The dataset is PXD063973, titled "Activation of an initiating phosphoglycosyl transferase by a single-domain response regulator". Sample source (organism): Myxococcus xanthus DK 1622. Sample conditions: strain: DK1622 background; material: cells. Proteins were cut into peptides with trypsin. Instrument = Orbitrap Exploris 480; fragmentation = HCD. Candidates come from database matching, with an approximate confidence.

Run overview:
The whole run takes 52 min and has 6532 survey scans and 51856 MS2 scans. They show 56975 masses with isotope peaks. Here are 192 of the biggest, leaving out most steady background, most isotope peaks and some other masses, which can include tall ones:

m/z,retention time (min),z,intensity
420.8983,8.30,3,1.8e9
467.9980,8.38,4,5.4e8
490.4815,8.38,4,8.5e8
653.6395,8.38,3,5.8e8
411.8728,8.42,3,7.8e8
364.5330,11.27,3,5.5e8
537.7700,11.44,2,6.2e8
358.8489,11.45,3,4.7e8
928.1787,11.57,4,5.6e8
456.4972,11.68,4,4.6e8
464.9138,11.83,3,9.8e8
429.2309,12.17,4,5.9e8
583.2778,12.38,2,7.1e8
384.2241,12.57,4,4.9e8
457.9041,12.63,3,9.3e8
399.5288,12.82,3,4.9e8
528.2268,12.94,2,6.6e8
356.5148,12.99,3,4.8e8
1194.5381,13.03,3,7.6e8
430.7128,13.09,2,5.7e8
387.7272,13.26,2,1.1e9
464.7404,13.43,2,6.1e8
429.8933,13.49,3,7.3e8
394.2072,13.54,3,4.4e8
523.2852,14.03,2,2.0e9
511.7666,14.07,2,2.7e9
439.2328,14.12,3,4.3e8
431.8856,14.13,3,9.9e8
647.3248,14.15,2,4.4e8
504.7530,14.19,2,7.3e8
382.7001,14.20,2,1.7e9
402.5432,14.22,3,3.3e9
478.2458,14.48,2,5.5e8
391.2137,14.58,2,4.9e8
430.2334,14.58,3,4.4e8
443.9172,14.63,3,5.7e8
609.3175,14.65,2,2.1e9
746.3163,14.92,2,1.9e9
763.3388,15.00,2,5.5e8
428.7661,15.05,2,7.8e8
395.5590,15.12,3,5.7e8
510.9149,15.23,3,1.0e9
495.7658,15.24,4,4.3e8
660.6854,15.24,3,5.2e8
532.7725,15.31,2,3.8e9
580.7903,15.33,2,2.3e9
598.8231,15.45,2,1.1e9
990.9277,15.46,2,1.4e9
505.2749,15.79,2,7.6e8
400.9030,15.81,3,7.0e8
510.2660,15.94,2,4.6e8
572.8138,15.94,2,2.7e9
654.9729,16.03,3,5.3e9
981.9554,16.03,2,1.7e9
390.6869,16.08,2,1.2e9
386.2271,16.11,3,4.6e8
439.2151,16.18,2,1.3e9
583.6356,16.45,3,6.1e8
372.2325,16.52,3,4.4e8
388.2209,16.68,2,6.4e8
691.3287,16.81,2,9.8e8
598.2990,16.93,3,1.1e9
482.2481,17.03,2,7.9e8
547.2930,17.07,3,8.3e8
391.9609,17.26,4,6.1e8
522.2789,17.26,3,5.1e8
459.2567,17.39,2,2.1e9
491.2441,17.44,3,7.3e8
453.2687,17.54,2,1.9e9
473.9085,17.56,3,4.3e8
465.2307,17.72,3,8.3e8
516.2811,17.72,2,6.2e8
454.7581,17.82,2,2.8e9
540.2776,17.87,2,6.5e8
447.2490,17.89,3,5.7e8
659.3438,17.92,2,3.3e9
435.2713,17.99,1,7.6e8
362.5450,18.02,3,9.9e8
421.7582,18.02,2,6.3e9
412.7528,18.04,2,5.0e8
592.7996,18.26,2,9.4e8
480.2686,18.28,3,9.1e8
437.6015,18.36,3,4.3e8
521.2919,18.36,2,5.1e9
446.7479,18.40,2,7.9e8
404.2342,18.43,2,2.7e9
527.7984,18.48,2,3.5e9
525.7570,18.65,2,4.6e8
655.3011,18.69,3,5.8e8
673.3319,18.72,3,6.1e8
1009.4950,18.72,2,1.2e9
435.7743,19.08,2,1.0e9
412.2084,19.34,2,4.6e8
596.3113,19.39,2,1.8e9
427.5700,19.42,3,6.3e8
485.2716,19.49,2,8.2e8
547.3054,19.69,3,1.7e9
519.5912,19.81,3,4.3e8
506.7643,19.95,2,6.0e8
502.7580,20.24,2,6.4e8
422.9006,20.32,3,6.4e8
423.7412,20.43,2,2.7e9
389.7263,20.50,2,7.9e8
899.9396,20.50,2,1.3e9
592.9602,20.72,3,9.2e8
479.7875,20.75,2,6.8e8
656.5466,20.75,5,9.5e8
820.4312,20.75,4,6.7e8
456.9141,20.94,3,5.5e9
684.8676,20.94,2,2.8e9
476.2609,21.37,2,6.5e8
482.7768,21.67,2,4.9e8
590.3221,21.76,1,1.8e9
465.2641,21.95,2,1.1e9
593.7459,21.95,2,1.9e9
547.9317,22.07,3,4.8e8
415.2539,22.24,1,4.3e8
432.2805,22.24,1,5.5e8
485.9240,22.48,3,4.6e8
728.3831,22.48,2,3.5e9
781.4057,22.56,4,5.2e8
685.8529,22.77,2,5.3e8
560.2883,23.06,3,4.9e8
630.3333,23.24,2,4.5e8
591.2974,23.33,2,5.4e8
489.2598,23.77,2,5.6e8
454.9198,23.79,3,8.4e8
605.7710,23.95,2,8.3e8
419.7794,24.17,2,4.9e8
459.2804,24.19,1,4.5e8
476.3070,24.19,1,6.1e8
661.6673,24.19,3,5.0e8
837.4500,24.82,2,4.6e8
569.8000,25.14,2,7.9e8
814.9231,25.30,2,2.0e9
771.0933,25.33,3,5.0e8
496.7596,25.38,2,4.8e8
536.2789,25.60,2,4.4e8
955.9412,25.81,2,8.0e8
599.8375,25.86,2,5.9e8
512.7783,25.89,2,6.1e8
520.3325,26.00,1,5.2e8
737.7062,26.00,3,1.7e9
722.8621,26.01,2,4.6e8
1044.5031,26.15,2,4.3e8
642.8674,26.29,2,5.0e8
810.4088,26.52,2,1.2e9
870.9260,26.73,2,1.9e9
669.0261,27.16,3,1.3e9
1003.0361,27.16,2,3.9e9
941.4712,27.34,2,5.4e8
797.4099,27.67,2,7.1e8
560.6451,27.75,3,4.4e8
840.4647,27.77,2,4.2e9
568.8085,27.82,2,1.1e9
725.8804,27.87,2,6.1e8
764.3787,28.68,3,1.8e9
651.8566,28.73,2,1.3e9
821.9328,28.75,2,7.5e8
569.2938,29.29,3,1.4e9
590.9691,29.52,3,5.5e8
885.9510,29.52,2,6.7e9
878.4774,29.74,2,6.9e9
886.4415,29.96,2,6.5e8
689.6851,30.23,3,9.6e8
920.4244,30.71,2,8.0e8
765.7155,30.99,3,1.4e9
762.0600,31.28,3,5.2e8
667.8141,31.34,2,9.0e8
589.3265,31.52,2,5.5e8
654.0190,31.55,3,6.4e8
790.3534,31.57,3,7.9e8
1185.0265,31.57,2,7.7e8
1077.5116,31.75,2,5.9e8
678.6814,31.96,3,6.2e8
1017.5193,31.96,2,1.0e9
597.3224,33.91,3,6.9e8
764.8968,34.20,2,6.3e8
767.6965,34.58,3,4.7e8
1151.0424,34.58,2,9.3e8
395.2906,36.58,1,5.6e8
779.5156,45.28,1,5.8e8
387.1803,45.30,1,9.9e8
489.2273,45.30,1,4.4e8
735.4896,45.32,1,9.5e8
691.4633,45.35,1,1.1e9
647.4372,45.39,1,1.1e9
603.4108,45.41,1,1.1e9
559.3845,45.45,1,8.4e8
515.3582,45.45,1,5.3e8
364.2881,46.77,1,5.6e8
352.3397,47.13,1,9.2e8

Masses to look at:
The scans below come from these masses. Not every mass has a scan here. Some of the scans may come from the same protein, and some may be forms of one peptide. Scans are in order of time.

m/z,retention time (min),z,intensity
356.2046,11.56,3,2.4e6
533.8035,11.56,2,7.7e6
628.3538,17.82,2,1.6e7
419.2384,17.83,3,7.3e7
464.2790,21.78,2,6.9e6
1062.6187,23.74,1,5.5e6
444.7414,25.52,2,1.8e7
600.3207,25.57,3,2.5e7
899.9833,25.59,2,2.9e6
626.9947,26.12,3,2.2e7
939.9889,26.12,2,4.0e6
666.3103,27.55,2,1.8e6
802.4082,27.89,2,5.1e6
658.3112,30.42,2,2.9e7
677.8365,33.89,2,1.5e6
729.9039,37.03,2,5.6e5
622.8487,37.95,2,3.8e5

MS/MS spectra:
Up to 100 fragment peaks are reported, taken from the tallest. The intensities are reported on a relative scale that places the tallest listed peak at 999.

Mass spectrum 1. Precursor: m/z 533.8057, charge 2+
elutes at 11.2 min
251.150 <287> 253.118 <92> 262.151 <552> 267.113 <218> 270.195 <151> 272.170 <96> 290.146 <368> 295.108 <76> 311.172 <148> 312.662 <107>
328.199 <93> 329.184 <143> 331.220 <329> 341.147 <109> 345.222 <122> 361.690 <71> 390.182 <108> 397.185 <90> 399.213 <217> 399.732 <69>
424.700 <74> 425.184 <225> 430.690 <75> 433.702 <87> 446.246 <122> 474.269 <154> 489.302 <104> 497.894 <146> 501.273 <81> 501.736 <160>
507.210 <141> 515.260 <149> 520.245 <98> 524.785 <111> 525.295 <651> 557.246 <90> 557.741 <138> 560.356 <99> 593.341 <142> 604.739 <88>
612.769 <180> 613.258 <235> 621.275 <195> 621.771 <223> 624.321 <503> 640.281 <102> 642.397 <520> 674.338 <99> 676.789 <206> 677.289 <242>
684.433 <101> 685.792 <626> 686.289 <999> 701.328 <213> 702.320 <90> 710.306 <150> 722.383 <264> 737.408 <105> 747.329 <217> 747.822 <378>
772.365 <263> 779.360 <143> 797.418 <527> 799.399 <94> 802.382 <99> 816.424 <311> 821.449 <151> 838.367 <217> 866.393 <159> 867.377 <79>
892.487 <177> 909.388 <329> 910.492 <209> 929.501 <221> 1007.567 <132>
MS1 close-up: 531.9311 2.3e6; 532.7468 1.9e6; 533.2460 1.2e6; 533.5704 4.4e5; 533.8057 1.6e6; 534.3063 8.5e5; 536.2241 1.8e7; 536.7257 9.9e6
Shortlist:
1. RLPPEEVAR: confident, 98%
From: Twitching mobility protein (pilT, Q1DAU3)
Identified fragments: 270.195 [b2+] | 328.199 [y3-NH3+] | 345.222 [y3+] | 361.690 [b6++] | 399.213 [y7++] | 474.269 [y4+] | 525.295 [precursor-NH3++] | 593.341 [b5+] | 722.383 [b6+] | 797.418 [y7+] | 821.449 [b7+] | 892.487 [b8+] | 910.492 [y8+]

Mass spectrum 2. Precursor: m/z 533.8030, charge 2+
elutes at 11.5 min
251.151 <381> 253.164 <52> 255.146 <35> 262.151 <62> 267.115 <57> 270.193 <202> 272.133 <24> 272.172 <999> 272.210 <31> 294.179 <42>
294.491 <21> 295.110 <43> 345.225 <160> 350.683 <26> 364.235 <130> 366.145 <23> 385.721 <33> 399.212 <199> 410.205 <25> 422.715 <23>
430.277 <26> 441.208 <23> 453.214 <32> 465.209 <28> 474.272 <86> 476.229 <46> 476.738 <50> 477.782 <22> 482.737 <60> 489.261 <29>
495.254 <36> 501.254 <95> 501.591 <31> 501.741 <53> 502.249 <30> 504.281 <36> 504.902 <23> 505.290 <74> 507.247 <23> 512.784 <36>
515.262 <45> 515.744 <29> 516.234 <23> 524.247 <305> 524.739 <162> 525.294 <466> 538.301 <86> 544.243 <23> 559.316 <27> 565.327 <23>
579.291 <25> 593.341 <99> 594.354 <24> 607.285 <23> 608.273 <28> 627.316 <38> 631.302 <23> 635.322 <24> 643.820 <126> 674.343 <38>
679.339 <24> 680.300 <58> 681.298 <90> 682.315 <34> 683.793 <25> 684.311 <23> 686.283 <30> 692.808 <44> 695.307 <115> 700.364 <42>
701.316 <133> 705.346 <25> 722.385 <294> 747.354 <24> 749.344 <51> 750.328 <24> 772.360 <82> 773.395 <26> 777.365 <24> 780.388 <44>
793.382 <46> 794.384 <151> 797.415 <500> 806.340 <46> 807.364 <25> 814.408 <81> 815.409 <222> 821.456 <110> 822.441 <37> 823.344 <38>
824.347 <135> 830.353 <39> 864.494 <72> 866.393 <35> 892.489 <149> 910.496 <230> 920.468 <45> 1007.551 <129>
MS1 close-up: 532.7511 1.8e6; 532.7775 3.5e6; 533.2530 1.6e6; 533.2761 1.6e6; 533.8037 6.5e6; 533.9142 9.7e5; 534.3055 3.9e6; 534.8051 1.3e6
The same precursor as scan 1 and at about the same time. The peaks in common include scan 1's b6+, b7+, b8+, y3+, y4+, y7+, y7++ and y8+.
Shortlist:
1. RLPPEEVAR: confident, 99%
From: Twitching mobility protein (pilT, Q1DAU3)
Identified fragments: 253.164 [b2-NH3+] | 270.193 [b2+] | 345.225 [y3+] | 350.683 [y6++] | 399.212 [y7++] | 474.272 [y4+] | 525.294 [precursor-NH3++] | 593.341 [b5+] | 700.364 [y6+] | 722.385 [b6+] | 780.388 [y7-NH3+] | 797.415 [y7+] | 821.456 [b7+] | 864.494 [a8+] | 892.489 [b8+] | 910.496 [y8+]

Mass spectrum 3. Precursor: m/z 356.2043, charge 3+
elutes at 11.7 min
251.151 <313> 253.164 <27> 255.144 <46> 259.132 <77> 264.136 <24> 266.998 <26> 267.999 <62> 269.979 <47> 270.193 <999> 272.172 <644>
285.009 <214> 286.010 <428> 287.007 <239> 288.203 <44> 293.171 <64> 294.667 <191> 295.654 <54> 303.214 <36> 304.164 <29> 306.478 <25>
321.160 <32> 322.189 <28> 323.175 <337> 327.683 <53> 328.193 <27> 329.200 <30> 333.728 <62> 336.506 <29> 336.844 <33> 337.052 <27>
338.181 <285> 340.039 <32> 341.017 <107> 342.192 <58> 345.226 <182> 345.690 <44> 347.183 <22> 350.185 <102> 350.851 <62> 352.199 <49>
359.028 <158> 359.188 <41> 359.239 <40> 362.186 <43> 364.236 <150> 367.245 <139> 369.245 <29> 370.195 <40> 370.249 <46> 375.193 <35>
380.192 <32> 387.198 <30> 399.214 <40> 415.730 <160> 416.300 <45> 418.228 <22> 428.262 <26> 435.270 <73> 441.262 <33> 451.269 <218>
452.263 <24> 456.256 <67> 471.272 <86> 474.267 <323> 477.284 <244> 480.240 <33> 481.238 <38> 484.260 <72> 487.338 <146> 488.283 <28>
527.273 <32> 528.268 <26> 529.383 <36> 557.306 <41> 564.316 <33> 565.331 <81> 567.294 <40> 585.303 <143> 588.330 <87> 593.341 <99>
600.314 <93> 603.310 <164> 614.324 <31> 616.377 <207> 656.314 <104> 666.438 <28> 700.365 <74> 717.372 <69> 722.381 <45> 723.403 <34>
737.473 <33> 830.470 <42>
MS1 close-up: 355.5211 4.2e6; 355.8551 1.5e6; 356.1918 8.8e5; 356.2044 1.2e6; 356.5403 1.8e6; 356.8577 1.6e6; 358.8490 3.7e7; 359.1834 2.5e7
Same neutral mass as scan 2, in a different charge state and at about the same time. Shared peaks include that scan's b2+, b5+, b6+, y3+, y4+, y6+ and y7++.
Shortlist:
1. RLPPEEVAR: confident, 99%
From: Twitching mobility protein (pilT, Q1DAU3)
Identified fragments: 253.164 [b2-NH3+] | 270.193 [b2+] | 345.226 [y3+] | 367.245 [b3+] | 399.214 [y7++] | 456.256 [y4-H2O+] | 474.267 [y4+] | 585.303 [y5-H2O+] | 593.341 [b5+] | 603.310 [y5+] | 700.365 [y6+] | 722.381 [b6+]
Apparently also in the isolation window: LHLAENDPR/3 at m/z 355.52, with 251.151 [b2+] | 272.172 [y2+] | 364.236 [b3+] | 387.198 [y3+] | 435.270 [b4+] | 564.316 [b5+]

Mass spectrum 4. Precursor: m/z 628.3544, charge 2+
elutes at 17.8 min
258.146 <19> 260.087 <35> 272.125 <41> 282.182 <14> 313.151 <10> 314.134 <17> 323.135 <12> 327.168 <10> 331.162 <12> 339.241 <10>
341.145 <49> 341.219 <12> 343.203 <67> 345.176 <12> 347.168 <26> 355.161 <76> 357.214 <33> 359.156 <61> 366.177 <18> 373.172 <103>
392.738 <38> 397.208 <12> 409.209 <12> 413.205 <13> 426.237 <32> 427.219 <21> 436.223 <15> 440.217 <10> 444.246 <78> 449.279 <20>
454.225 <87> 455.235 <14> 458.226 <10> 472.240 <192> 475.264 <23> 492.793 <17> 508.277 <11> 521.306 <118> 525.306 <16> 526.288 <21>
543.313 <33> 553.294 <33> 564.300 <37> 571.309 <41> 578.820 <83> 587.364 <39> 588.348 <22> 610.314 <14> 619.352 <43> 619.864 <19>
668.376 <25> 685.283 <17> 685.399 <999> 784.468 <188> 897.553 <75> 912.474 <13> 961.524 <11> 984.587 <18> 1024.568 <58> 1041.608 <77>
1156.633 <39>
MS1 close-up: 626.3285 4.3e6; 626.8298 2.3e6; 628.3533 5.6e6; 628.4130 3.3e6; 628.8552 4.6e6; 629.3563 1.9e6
Shortlist:
1. VDGSLVPLKDGR: confident, 99%
From: Twitching mobility protein (pilT, Q1DAU3)
Identified fragments: 258.146 [int GSL] | 260.087 [int DGS] | 272.125 [b3+] | 331.162 [a4+] | 339.241 [int PLK] | 341.145 [b4-H2O+] | 343.203 [y6++] | 347.168 [y3+] | 357.214 [int LKD] | 359.156 [b4+] | 373.172 [int DGSL] | 392.738 [y7++] | 444.246 [a5+] | 449.279 [y8++] | 472.240 [b5+] | 475.264 [y4+] | 492.793 [y9++] | 521.306 [y10++] | 543.313 [a6+] | 553.294 [b6-H2O+] | 571.309 [b6+] | 578.820 [y11++] | 588.348 [y5+] | 619.352 [precursor-H2O++] | 668.376 [y6-NH3+] | 685.399 [y6+] | 784.468 [y7+] | 897.553 [y8+] | 984.587 [y9+] | 1024.568 [b10+] | 1041.608 [y10+] | 1156.633 [y11+]

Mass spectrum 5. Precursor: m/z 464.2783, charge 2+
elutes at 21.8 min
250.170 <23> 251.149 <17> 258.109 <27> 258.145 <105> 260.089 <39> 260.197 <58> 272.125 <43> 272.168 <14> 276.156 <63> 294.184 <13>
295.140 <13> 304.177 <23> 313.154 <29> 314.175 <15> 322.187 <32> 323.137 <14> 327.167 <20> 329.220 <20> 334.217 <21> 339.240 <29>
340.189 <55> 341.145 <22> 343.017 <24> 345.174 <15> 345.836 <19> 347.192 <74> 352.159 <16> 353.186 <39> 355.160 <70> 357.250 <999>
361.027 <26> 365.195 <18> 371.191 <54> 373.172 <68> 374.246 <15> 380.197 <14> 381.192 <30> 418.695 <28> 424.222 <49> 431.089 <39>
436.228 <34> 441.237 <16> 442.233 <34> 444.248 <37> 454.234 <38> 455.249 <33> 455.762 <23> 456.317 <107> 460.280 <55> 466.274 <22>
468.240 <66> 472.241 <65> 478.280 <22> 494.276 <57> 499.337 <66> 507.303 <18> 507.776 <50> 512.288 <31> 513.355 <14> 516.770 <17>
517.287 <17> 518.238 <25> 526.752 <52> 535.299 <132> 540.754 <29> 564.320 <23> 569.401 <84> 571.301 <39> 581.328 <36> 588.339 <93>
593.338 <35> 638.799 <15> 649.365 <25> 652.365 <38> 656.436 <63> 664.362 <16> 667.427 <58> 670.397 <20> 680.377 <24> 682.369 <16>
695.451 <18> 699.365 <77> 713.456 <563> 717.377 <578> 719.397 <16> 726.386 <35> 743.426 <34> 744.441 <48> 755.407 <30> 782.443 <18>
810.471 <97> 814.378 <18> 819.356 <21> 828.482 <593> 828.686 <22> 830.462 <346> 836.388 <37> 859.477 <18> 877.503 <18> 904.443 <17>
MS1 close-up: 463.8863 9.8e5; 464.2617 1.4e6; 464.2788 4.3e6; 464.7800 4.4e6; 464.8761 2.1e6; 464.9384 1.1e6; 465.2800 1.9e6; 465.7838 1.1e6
Against scan 4, this peptide measures about 328.15 Da lighter. Recurring here: that scan's b3+ and b5+. Moved by the same mass: that scan's y5+ to 260.197 (y2+ here), y6+ to 357.250 (y3+ here), y7+ to 456.317 (y4+ here), y8+ to 569.401 (y5+ here), y9+ to 656.436 (y6+ here).
Shortlist:
1. VDGSLVPLK: confident, 99%
From: Twitching mobility protein (pilT, Q1DAU3)
Identified fragments: 258.145 [int GSL] | 260.089 [int DGS] | 260.197 [y2+] | 272.125 [b3+] | 339.240 [y3-H2O+] | 341.145 [b4-H2O+] | 357.250 [y3+] | 373.172 [int DGSL] | 444.248 [a5+] | 454.234 [b5-H2O+] | 455.762 [precursor-NH3++] | 456.317 [y4+] | 472.241 [b5+] | 569.401 [y5+] | 656.436 [y6+] | 695.451 [y7-H2O+] | 713.456 [y7+] | 810.471 [y8-H2O+] | 828.482 [y8+]

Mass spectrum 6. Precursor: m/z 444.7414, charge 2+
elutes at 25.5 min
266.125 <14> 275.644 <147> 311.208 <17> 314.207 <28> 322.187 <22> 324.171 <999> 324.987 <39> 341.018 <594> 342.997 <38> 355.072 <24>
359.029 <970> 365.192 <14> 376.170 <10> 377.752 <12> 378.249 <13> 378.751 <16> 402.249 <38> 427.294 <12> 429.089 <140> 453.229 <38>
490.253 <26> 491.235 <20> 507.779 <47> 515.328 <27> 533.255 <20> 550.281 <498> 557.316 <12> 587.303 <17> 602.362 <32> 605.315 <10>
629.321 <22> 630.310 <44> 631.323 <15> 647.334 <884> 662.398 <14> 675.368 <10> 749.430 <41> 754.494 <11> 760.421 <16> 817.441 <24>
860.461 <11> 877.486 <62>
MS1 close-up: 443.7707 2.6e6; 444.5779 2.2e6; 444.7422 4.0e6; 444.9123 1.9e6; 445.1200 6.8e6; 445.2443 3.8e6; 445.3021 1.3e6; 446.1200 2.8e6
Shortlist:
1. AGLPPMFR: confident, 99%
From: Twitching mobility protein (pilT, Q1DAU3)
Identified fragments: 275.644 [y4++] | 322.187 [y2+] | 324.171 [y5++] | 376.170 [int PMF] | 453.229 [y3+] | 533.255 [y4-NH3+] | 550.281 [y4+] | 630.310 [y5-NH3+] | 647.334 [y5+] | 760.421 [y6+] | 817.441 [y7+]
Apparently also in the isolation window: AFVHQFSLNLR/3 at m/z 444.58, with 402.249 [y3+] | 515.328 [y4+] | 602.362 [y5+] | 749.430 [y6+] | 877.486 [y7+]

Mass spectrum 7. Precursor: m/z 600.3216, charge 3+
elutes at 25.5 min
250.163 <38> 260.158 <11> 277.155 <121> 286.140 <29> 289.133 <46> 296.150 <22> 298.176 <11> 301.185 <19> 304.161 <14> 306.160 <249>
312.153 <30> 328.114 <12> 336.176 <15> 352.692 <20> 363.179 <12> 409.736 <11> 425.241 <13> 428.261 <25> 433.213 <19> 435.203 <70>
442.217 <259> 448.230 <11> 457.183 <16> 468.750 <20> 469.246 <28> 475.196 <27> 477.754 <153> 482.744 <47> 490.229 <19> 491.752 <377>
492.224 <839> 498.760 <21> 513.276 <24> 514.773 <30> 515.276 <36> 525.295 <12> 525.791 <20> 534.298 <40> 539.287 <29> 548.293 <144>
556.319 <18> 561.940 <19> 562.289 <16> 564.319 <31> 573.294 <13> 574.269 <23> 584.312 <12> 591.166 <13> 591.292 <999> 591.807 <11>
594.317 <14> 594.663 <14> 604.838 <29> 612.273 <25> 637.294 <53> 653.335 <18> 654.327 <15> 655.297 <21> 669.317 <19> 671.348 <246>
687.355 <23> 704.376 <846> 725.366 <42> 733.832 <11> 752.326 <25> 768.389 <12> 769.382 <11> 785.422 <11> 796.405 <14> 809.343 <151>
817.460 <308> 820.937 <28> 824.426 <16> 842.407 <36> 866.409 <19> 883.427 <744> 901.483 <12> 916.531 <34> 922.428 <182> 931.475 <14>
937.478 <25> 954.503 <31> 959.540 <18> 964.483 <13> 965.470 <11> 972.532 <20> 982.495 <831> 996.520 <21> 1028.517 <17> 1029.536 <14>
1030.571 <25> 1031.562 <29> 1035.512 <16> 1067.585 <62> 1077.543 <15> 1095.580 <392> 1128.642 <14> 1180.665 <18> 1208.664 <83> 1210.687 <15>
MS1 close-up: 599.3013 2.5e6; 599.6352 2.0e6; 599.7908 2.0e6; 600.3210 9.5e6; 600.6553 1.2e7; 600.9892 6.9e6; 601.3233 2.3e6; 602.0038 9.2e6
Shortlist:
1. SALRQDPDVILVGEMR: confident, 99%
From: Twitching mobility protein (pilT, Q1DAU3)
Identified fragments: 286.140 [int VGE] | 289.133 [y2-NH3+] | 296.150 [y5++] | 306.160 [y2+] | 312.153 [int PDV] | 328.114 [int DPD] | 336.176 [b6++] | 352.692 [y6++] | 425.241 [int PDVI] | 428.261 [b4+] | 433.213 [b8-H2O++] | 435.203 [y3+] | 442.217 [b8++] | 475.196 [y4-NH3+] | 482.744 [b9-H2O++] | 491.752 [b9++] | 492.224 [y4+] | 513.276 [int LRQD] | 548.293 [b10++] | 556.319 [b5+] | 574.269 [y5-NH3+] | 591.292 [y5+] | 594.317 [precursor-H2O+++] | 604.838 [b11++] | 653.335 [b6-H2O+] | 654.327 [b6-NH3+] | 671.348 [b6+] | 687.355 [y6-NH3+] | 704.376 [y6+] | 817.460 [y7+] | 820.937 [y14++] | 866.409 [b8-NH3+] | 883.427 [b8+] | 916.531 [y8+] | 954.503 [a9+] | 964.483 [b9-H2O+] | 965.470 [b9-NH3+] | 982.495 [b9+] | 1031.562 [y9+] | 1067.585 [a10+] | 1095.580 [b10+] | 1180.665 [a11+] | 1208.664 [b11+]
Apparently also in the isolation window: YLIGDFGEER/2 at m/z 599.79, with 277.155 [b2+] | 304.161 [y2+] | 490.229 [y4+] | 562.289 [b5+] | 637.294 [y5+] | 752.326 [y6+] | 809.343 [y7+] | 922.428 [y8+] | 1035.512 [y9+]

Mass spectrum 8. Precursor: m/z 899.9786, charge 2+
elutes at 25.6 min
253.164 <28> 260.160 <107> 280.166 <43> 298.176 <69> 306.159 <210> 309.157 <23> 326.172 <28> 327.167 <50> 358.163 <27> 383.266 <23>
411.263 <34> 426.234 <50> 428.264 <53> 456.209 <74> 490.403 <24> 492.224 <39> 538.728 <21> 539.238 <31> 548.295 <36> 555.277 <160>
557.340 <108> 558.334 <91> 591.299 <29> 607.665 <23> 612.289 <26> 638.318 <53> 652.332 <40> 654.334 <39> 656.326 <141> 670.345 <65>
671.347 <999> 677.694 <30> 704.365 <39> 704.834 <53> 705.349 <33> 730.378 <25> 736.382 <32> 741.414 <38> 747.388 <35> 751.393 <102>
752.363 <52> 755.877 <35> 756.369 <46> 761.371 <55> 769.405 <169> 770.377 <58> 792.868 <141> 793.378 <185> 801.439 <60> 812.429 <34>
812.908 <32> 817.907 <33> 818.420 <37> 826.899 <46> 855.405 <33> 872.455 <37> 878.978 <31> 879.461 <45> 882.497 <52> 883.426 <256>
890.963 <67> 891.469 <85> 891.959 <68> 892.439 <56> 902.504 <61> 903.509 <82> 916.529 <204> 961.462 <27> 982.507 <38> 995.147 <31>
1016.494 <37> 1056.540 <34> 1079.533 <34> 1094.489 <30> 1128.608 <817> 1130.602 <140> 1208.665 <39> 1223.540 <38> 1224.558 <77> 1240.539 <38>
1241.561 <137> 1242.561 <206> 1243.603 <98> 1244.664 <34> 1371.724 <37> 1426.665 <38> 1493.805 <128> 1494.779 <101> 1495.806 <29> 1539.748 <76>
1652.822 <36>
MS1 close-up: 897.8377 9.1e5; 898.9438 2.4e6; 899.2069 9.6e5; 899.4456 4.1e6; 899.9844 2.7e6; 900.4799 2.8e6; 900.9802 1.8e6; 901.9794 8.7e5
The same neutral mass as scan 7, at another charge and at about the same time. Recurring here: that scan's b8+, b9+, b10++, b11+, y2+, y4+, y5+ and y8+.
Shortlist:
1. SALRQDPDVILVGEMR: confident, 99%
From: Twitching mobility protein (pilT, Q1DAU3)
Identified fragments: 306.159 [y2+] | 383.266 [int ILVG] | 428.264 [b4+] | 492.224 [y4+] | 548.295 [b10++] | 591.299 [y5+] | 671.347 [b6+] | 812.429 [y14-NH3++] | 883.426 [b8+] | 890.963 [precursor-H2O++] | 891.469 [precursor-NH3++] | 916.529 [y8+] | 982.507 [b9+] | 1128.608 [y10+] | 1208.665 [b11+] | 1493.805 [b14+]

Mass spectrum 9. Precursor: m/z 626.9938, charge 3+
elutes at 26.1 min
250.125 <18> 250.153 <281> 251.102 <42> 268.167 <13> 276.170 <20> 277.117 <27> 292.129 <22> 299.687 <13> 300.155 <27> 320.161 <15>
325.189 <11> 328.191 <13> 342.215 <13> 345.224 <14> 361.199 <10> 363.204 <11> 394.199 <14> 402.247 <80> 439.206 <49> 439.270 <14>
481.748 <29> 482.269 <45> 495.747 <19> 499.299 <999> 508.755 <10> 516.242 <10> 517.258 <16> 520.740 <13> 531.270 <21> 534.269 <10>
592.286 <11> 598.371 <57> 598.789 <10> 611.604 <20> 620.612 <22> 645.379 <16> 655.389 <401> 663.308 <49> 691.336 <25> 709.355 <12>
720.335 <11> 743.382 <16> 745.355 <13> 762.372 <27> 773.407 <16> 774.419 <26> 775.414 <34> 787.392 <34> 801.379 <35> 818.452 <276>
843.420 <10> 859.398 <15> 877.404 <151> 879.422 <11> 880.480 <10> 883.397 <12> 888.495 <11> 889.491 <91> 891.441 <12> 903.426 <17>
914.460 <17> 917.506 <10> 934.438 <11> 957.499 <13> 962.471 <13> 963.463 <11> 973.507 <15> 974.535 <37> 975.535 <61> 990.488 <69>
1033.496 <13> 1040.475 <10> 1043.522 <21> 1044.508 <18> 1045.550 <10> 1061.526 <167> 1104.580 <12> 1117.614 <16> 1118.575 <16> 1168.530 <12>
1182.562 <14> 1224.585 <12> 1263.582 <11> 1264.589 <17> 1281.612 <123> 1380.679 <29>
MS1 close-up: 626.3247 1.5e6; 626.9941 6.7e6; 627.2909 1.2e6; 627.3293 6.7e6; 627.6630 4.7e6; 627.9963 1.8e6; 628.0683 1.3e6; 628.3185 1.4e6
Shortlist:
1. FKGSNEVDLAYGVPGLGR: confident, 99%
From: Twitching mobility protein (pilT, Q1DAU3)
Identified fragments: 250.153 [y5++] | 268.167 [int PGL] | 276.170 [b2+] | 292.129 [int AYG] | 299.687 [y6++] | 300.155 [int DLA] | 320.161 [int YGV] | 325.189 [int PGLG] | 345.224 [y3+] | 402.247 [y4+] | 439.206 [b8++] | 482.269 [y5-NH3+] | 495.747 [b9++] | 499.299 [y5+] | 531.270 [b10++] | 534.269 [b5+] | 598.371 [y6+] | 655.389 [y7+] | 663.308 [b6+] | 745.355 [b7-NH3+] | 762.372 [b7+] | 818.452 [y8+] | 859.398 [b8-H2O+] | 877.404 [b8+] | 889.491 [y9+] | 990.488 [b9+] | 1043.522 [b10-H2O+] | 1044.508 [b10-NH3+] | 1061.526 [b10+] | 1224.585 [b11+] | 1264.589 [b12-NH3+] | 1281.612 [b12+] | 1380.679 [b13+]

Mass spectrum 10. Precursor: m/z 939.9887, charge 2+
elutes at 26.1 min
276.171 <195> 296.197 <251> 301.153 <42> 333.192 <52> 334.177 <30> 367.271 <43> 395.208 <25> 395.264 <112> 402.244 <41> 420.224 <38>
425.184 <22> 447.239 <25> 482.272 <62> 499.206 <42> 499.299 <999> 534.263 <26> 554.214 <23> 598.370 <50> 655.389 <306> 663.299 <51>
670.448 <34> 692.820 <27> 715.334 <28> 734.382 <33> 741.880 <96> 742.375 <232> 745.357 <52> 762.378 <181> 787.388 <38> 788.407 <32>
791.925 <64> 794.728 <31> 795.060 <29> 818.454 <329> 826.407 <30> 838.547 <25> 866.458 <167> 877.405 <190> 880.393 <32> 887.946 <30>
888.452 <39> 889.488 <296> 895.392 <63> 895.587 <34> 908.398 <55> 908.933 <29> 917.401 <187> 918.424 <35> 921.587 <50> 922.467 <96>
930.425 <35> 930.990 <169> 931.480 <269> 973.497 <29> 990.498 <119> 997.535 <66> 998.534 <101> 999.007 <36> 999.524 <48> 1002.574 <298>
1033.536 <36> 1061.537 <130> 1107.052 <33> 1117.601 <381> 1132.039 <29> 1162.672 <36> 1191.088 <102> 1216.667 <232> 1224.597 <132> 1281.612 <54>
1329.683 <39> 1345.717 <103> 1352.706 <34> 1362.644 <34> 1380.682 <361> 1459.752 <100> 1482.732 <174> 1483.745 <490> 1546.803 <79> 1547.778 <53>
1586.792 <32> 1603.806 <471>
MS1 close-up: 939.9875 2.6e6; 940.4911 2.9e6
The same neutral mass as scan 9, in a different charge state and at about the same time. Shared peaks include that scan's b12+, b13+, y4+, y5+, y6+, y7+, y8+ and y9+.
Shortlist:
1. FKGSNEVDLAYGVPGLGR: confident, 99%
From: Twitching mobility protein (pilT, Q1DAU3)
Identified fragments: 276.171 [b2+] | 333.192 [b3+] | 402.244 [y4+] | 420.224 [b4+] | 482.272 [y5-NH3+] | 499.299 [y5+] | 534.263 [b5+] | 598.370 [y6+] | 655.389 [y7+] | 734.382 [a7+] | 745.357 [b7-NH3+] | 762.378 [b7+] | 818.454 [y8+] | 866.458 [y17++] | 877.405 [b8+] | 889.488 [y9+] | 930.990 [precursor-H2O++] | 931.480 [precursor-NH3++] | 990.498 [b9+] | 1002.574 [y10+] | 1033.536 [a10+] | 1061.537 [b10+] | 1117.601 [y11+] | 1216.667 [y12+] | 1224.597 [b11+] | 1281.612 [b12+] | 1345.717 [y13+] | 1380.682 [b13+] | 1459.752 [y14+] | 1546.803 [y15+] | 1586.792 [y16-NH3+] | 1603.806 [y16+]

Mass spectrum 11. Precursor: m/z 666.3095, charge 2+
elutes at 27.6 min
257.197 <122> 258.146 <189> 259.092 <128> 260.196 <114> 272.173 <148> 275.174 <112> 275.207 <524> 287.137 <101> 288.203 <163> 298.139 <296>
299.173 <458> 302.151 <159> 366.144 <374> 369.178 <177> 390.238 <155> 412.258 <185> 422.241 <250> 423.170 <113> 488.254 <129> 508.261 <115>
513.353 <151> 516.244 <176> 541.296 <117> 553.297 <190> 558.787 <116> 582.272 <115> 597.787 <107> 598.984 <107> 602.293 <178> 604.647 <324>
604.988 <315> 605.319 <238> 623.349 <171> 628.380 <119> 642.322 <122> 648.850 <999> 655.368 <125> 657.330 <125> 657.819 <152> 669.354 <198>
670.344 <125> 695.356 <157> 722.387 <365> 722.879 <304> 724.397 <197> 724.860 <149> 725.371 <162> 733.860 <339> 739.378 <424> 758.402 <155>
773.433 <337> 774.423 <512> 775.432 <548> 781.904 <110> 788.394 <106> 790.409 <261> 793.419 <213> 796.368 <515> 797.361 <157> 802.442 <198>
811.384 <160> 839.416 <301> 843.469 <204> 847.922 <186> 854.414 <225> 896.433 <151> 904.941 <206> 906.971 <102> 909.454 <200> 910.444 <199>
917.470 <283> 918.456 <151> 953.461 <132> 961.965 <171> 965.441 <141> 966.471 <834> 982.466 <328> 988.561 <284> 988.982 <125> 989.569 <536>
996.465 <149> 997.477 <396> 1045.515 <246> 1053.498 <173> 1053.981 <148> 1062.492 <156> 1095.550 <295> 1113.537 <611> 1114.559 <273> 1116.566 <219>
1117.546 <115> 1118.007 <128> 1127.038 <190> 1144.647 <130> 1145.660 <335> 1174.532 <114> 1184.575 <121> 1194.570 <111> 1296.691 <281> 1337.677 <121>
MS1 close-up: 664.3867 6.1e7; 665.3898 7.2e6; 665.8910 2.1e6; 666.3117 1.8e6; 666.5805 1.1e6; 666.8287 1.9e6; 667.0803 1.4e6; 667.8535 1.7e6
Shortlist:
1. M(ox)AFGIMNEFQK: confident, 99%
From: Twitching mobility protein (pilT, Q1DAU3)
Identified fragments: 258.146 [y2-NH3+] | 275.174 [y2+] | 302.151 [b3-CH4SO+] | 366.144 [b3+] | 422.241 [y3+] | 423.170 [b4+] | 796.368 [y6+] | 909.454 [y7+] | 966.471 [y8+] | 1113.537 [y9+] | 1184.575 [y10+]
Apparently also in the isolation window: VQALEEANNDLENKIQDWYDKK/4 at m/z 666.58, with 275.207 [y2+] | 299.173 [b3+] | 390.238 [y3+] | 412.258 [b4+] | 541.296 [b5+] | 553.297 [y4+] | 670.344 [b6+] | 739.378 [y5+] | 982.466 [y7+] | 1095.550 [y8+]

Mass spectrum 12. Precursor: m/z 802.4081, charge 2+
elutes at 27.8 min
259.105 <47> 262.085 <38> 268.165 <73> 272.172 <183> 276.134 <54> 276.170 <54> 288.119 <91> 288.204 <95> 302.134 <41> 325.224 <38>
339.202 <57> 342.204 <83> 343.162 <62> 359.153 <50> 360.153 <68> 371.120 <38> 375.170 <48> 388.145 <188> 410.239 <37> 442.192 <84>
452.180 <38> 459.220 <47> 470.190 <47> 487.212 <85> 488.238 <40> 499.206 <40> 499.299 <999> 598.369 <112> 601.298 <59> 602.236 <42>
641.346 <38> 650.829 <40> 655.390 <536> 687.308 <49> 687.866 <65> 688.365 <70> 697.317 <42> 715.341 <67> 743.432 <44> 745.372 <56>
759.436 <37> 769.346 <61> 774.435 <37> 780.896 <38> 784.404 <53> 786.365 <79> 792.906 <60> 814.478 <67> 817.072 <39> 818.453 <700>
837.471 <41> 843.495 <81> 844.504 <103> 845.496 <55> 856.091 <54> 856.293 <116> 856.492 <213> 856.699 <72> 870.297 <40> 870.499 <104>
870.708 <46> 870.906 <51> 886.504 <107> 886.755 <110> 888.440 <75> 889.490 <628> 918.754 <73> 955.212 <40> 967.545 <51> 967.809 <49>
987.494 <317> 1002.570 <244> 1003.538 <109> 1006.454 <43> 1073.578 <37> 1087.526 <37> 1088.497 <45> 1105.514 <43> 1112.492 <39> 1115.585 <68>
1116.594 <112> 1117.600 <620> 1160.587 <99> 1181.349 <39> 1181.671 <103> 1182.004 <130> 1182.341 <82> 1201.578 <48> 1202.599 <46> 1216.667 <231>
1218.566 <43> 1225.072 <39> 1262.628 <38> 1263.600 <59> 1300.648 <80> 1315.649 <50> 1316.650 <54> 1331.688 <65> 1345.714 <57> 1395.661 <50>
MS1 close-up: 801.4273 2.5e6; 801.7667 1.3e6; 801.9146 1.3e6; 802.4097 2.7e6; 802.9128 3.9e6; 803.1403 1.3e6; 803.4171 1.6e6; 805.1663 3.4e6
Relative to scan 9, the neutral mass is about 275.16 Da lighter. Shared peaks include that scan's y5+, y6+, y7+, y8+ and y9+. Moved by the same mass: that scan's b5+ to 259.105 (b3+ here), b6+ to 388.145 (b4+ here), b7+ to 487.212 (b5+ here), b8+ to 602.236 (b6+ here), b10+ to 786.365 (b8+ here).
Shortlist:
1. GSNEVDLAYGVPGLGR: confident, 99%
From: Twitching mobility protein (pilT, Q1DAU3)
Identified fragments: 259.105 [b3+] | 268.165 [int PGL] | 343.162 [int NEV] | 360.153 [a4+] | 371.120 [b4-NH3+] | 388.145 [b4+] | 459.220 [a5+] | 470.190 [b5-NH3+] | 487.212 [b5+] | 499.299 [y5+] | 598.369 [y6+] | 602.236 [b6+] | 655.390 [y7+] | 697.317 [b7-H2O+] | 769.346 [b8-NH3+] | 786.365 [b8+] | 818.453 [y8+] | 889.490 [y9+] | 1002.570 [y10+] | 1006.454 [b10+] | 1088.497 [b11-NH3+] | 1105.514 [b11+] | 1117.600 [y11+] | 1216.667 [y12+] | 1345.714 [y13+]

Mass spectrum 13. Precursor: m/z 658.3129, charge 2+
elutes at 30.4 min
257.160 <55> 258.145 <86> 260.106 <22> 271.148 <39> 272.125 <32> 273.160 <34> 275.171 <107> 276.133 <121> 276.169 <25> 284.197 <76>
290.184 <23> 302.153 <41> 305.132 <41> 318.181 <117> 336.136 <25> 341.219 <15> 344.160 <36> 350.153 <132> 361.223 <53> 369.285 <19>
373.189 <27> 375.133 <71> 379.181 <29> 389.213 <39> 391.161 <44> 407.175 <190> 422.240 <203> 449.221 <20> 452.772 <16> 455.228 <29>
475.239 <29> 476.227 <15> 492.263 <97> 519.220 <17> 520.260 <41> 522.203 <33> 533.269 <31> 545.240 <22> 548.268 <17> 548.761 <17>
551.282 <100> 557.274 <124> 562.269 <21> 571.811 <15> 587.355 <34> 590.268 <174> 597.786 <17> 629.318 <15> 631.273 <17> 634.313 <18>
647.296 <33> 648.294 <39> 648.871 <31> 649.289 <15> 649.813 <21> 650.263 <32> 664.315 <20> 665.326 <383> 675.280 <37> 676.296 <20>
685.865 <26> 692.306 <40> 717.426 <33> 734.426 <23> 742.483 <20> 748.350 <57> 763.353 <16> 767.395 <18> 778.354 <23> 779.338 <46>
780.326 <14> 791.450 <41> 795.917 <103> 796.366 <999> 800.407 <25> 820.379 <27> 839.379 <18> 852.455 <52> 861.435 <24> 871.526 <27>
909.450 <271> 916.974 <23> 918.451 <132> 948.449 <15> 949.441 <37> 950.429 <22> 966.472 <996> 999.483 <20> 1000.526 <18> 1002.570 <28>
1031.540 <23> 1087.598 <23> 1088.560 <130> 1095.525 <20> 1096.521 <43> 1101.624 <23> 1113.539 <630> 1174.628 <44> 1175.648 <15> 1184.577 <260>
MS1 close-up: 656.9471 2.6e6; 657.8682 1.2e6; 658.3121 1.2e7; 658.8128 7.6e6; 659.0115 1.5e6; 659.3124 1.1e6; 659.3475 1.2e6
Relative to scan 11, the neutral mass is about 15.99 Da lighter. The peaks in common include that scan's y2+, y3+, y6+, y7+, y8+, y9+ and y10+. Shifted by that mass: scan 11's b3+ to 350.153, b4+ to 407.175.
Shortlist:
1. MAFGIMNEFQK: confident, 99%
From: Twitching mobility protein (pilT, Q1DAU3)
Identified fragments: 257.160 [y2-H2O+] | 258.145 [y2-NH3+] | 275.171 [y2+] | 276.133 [int FQ] | 302.153 [int GIM] | 318.181 [int FGI] | 350.153 [b3+] | 375.133 [int MNE] | 379.181 [a4+] | 391.161 [int NEF] | 407.175 [b4+] | 422.240 [y3+] | 449.221 [int FGIM] | 455.228 [y7++] | 492.263 [a5+] | 519.220 [int NEFQ] | 520.260 [b5+] | 522.203 [int MNEF] | 533.269 [y4-H2O+] | 548.268 [y9-H2O++] | 548.761 [y9-NH3++] | 551.282 [y4+] | 557.274 [y9++] | 648.294 [y5-NH3+] | 665.326 [y5+] | 778.354 [y6-H2O+] | 779.338 [y6-NH3+] | 796.366 [y6+] | 909.450 [y7+] | 949.441 [y8-NH3+] | 966.472 [y8+] | 1095.525 [y9-H2O+] | 1096.521 [y9-NH3+] | 1113.539 [y9+] | 1184.577 [y10+]
Apparently also in the isolation window: LLGLGLDEDITR/2 at m/z 657.87, with 276.169 [y2+] | 284.197 [b3+] | 748.350 [y6+] | 861.435 [y7+] | 918.451 [y8+] | 1031.540 [y9+] | 1088.560 [y10+]

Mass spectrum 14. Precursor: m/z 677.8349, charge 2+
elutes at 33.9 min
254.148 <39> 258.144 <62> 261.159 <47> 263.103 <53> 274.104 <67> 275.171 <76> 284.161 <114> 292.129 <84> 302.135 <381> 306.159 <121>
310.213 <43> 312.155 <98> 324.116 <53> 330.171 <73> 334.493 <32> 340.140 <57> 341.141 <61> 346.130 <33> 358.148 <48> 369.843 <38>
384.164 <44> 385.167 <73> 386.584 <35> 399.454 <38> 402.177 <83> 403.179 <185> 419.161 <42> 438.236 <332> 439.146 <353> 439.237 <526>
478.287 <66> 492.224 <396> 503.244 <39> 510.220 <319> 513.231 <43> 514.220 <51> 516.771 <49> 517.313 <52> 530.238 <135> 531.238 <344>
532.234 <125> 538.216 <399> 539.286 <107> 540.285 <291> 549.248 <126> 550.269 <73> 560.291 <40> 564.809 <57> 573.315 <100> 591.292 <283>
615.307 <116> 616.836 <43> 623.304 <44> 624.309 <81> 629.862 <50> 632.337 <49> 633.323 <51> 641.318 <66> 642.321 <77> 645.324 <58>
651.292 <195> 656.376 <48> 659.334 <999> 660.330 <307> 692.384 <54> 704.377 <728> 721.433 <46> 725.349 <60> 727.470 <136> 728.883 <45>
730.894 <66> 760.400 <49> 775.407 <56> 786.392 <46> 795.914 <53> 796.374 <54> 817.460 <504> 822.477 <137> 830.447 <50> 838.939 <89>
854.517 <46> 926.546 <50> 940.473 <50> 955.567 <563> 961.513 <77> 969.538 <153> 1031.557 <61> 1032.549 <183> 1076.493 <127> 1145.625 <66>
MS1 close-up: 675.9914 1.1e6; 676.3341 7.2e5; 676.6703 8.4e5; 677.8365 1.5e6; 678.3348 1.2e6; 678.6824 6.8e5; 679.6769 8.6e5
Relative to scan 8, the neutral mass is about 444.29 Da lighter. The peaks in common include that scan's y2+, y4+ and y5+. Moved by the same mass: scan 8's b8+ to 439.146 (b4+ here), b9+ to 538.216 (b5+ here).
Shortlist:
1. (pyro)-QDPDVILVGEMR: confident, 99%
From: Twitching mobility protein (pilT, Q1DAU3)
Identified fragments: 306.159 [y2+] | 312.155 [int PDV] | 324.116 [b3+] | 439.146 [b4+] | 492.224 [y4+] | 510.220 [a5+] | 538.216 [b5+] | 564.809 [y10++] | 591.292 [y5+] | 623.304 [a6+] | 651.292 [b6+] | 704.377 [y6+] | 817.460 [y7+] | 1031.557 [y9+]

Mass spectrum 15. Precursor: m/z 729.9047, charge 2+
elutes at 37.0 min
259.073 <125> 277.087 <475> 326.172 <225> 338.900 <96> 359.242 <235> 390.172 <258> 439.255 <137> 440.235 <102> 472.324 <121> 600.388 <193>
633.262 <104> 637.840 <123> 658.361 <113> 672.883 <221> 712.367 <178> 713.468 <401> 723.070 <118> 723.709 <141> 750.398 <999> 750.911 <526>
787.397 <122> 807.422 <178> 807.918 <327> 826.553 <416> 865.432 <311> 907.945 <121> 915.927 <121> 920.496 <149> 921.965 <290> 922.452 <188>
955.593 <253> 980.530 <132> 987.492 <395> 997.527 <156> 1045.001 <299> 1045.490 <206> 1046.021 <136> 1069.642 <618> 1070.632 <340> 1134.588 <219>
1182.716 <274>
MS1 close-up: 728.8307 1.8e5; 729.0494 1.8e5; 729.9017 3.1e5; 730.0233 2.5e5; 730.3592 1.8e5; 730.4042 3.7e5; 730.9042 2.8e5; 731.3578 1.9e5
Shortlist:
1. M(ox)ELNEILQIALR: confident, 99%
From: Twitching mobility protein (pilT, Q1DAU3)
Identified fragments: 259.073 [b2-H2O+] | 277.087 [b2+] | 326.172 [b3-CH4SO+] | 359.242 [y3+] | 390.172 [b3+] | 472.324 [y4+] | 600.388 [y5+] | 633.262 [b5+] | 713.468 [y6+] | 826.553 [y7+] | 955.593 [y8+] | 987.492 [b8+] | 1069.642 [y9+] | 1182.716 [y10+]

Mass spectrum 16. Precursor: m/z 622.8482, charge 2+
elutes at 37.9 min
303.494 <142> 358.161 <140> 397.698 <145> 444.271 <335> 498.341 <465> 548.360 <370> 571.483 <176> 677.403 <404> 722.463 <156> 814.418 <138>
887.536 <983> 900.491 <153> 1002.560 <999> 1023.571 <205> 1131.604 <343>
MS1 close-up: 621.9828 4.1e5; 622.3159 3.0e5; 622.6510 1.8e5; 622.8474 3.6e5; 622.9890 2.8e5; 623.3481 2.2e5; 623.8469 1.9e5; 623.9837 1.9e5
Shortlist:
1. IEDPIEFLIR: confident, 99%
From: Twitching mobility protein (pilT, Q1DAU3)
Identified fragments: 358.161 [b3+] | 444.271 [y7++] | 548.360 [y4+] | 677.403 [y5+] | 887.536 [y7+] | 1002.560 [y8+] | 1131.604 [y9+]

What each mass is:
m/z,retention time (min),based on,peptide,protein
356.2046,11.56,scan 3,RLPPEEVAR,pilT
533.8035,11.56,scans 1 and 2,RLPPEEVAR,pilT
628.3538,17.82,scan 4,VDGSLVPLKDGR,pilT
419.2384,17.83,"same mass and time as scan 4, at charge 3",VDGSLVPLKDGR,pilT
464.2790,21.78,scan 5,VDGSLVPLK,pilT
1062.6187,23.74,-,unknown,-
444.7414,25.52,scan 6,AGLPPMFR,pilT
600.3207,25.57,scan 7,SALRQDPDVILVGEMR,pilT
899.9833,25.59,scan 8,SALRQDPDVILVGEMR,pilT
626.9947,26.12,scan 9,FKGSNEVDLAYGVPGLGR,pilT
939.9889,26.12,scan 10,FKGSNEVDLAYGVPGLGR,pilT
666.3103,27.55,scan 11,M(ox)AFGIMNEFQK,pilT
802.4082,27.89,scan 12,GSNEVDLAYGVPGLGR,pilT
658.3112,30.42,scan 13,MAFGIMNEFQK,pilT
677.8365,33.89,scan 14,(pyro)-QDPDVILVGEMR,pilT
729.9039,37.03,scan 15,M(ox)ELNEILQIALR,pilT
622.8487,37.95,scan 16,IEDPIEFLIR,pilT

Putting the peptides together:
- Scans 1, 2, 3, 4, 5, 6, 7, 8, 9, 10, 11, 12, 13, 14, 15 and 16: 11 peptides of Twitching mobility protein (pilT, Q1DAU3). These scans cover residues 24-35, 45-84, 87-104, 182-191 and 215-230 of its 491 residues.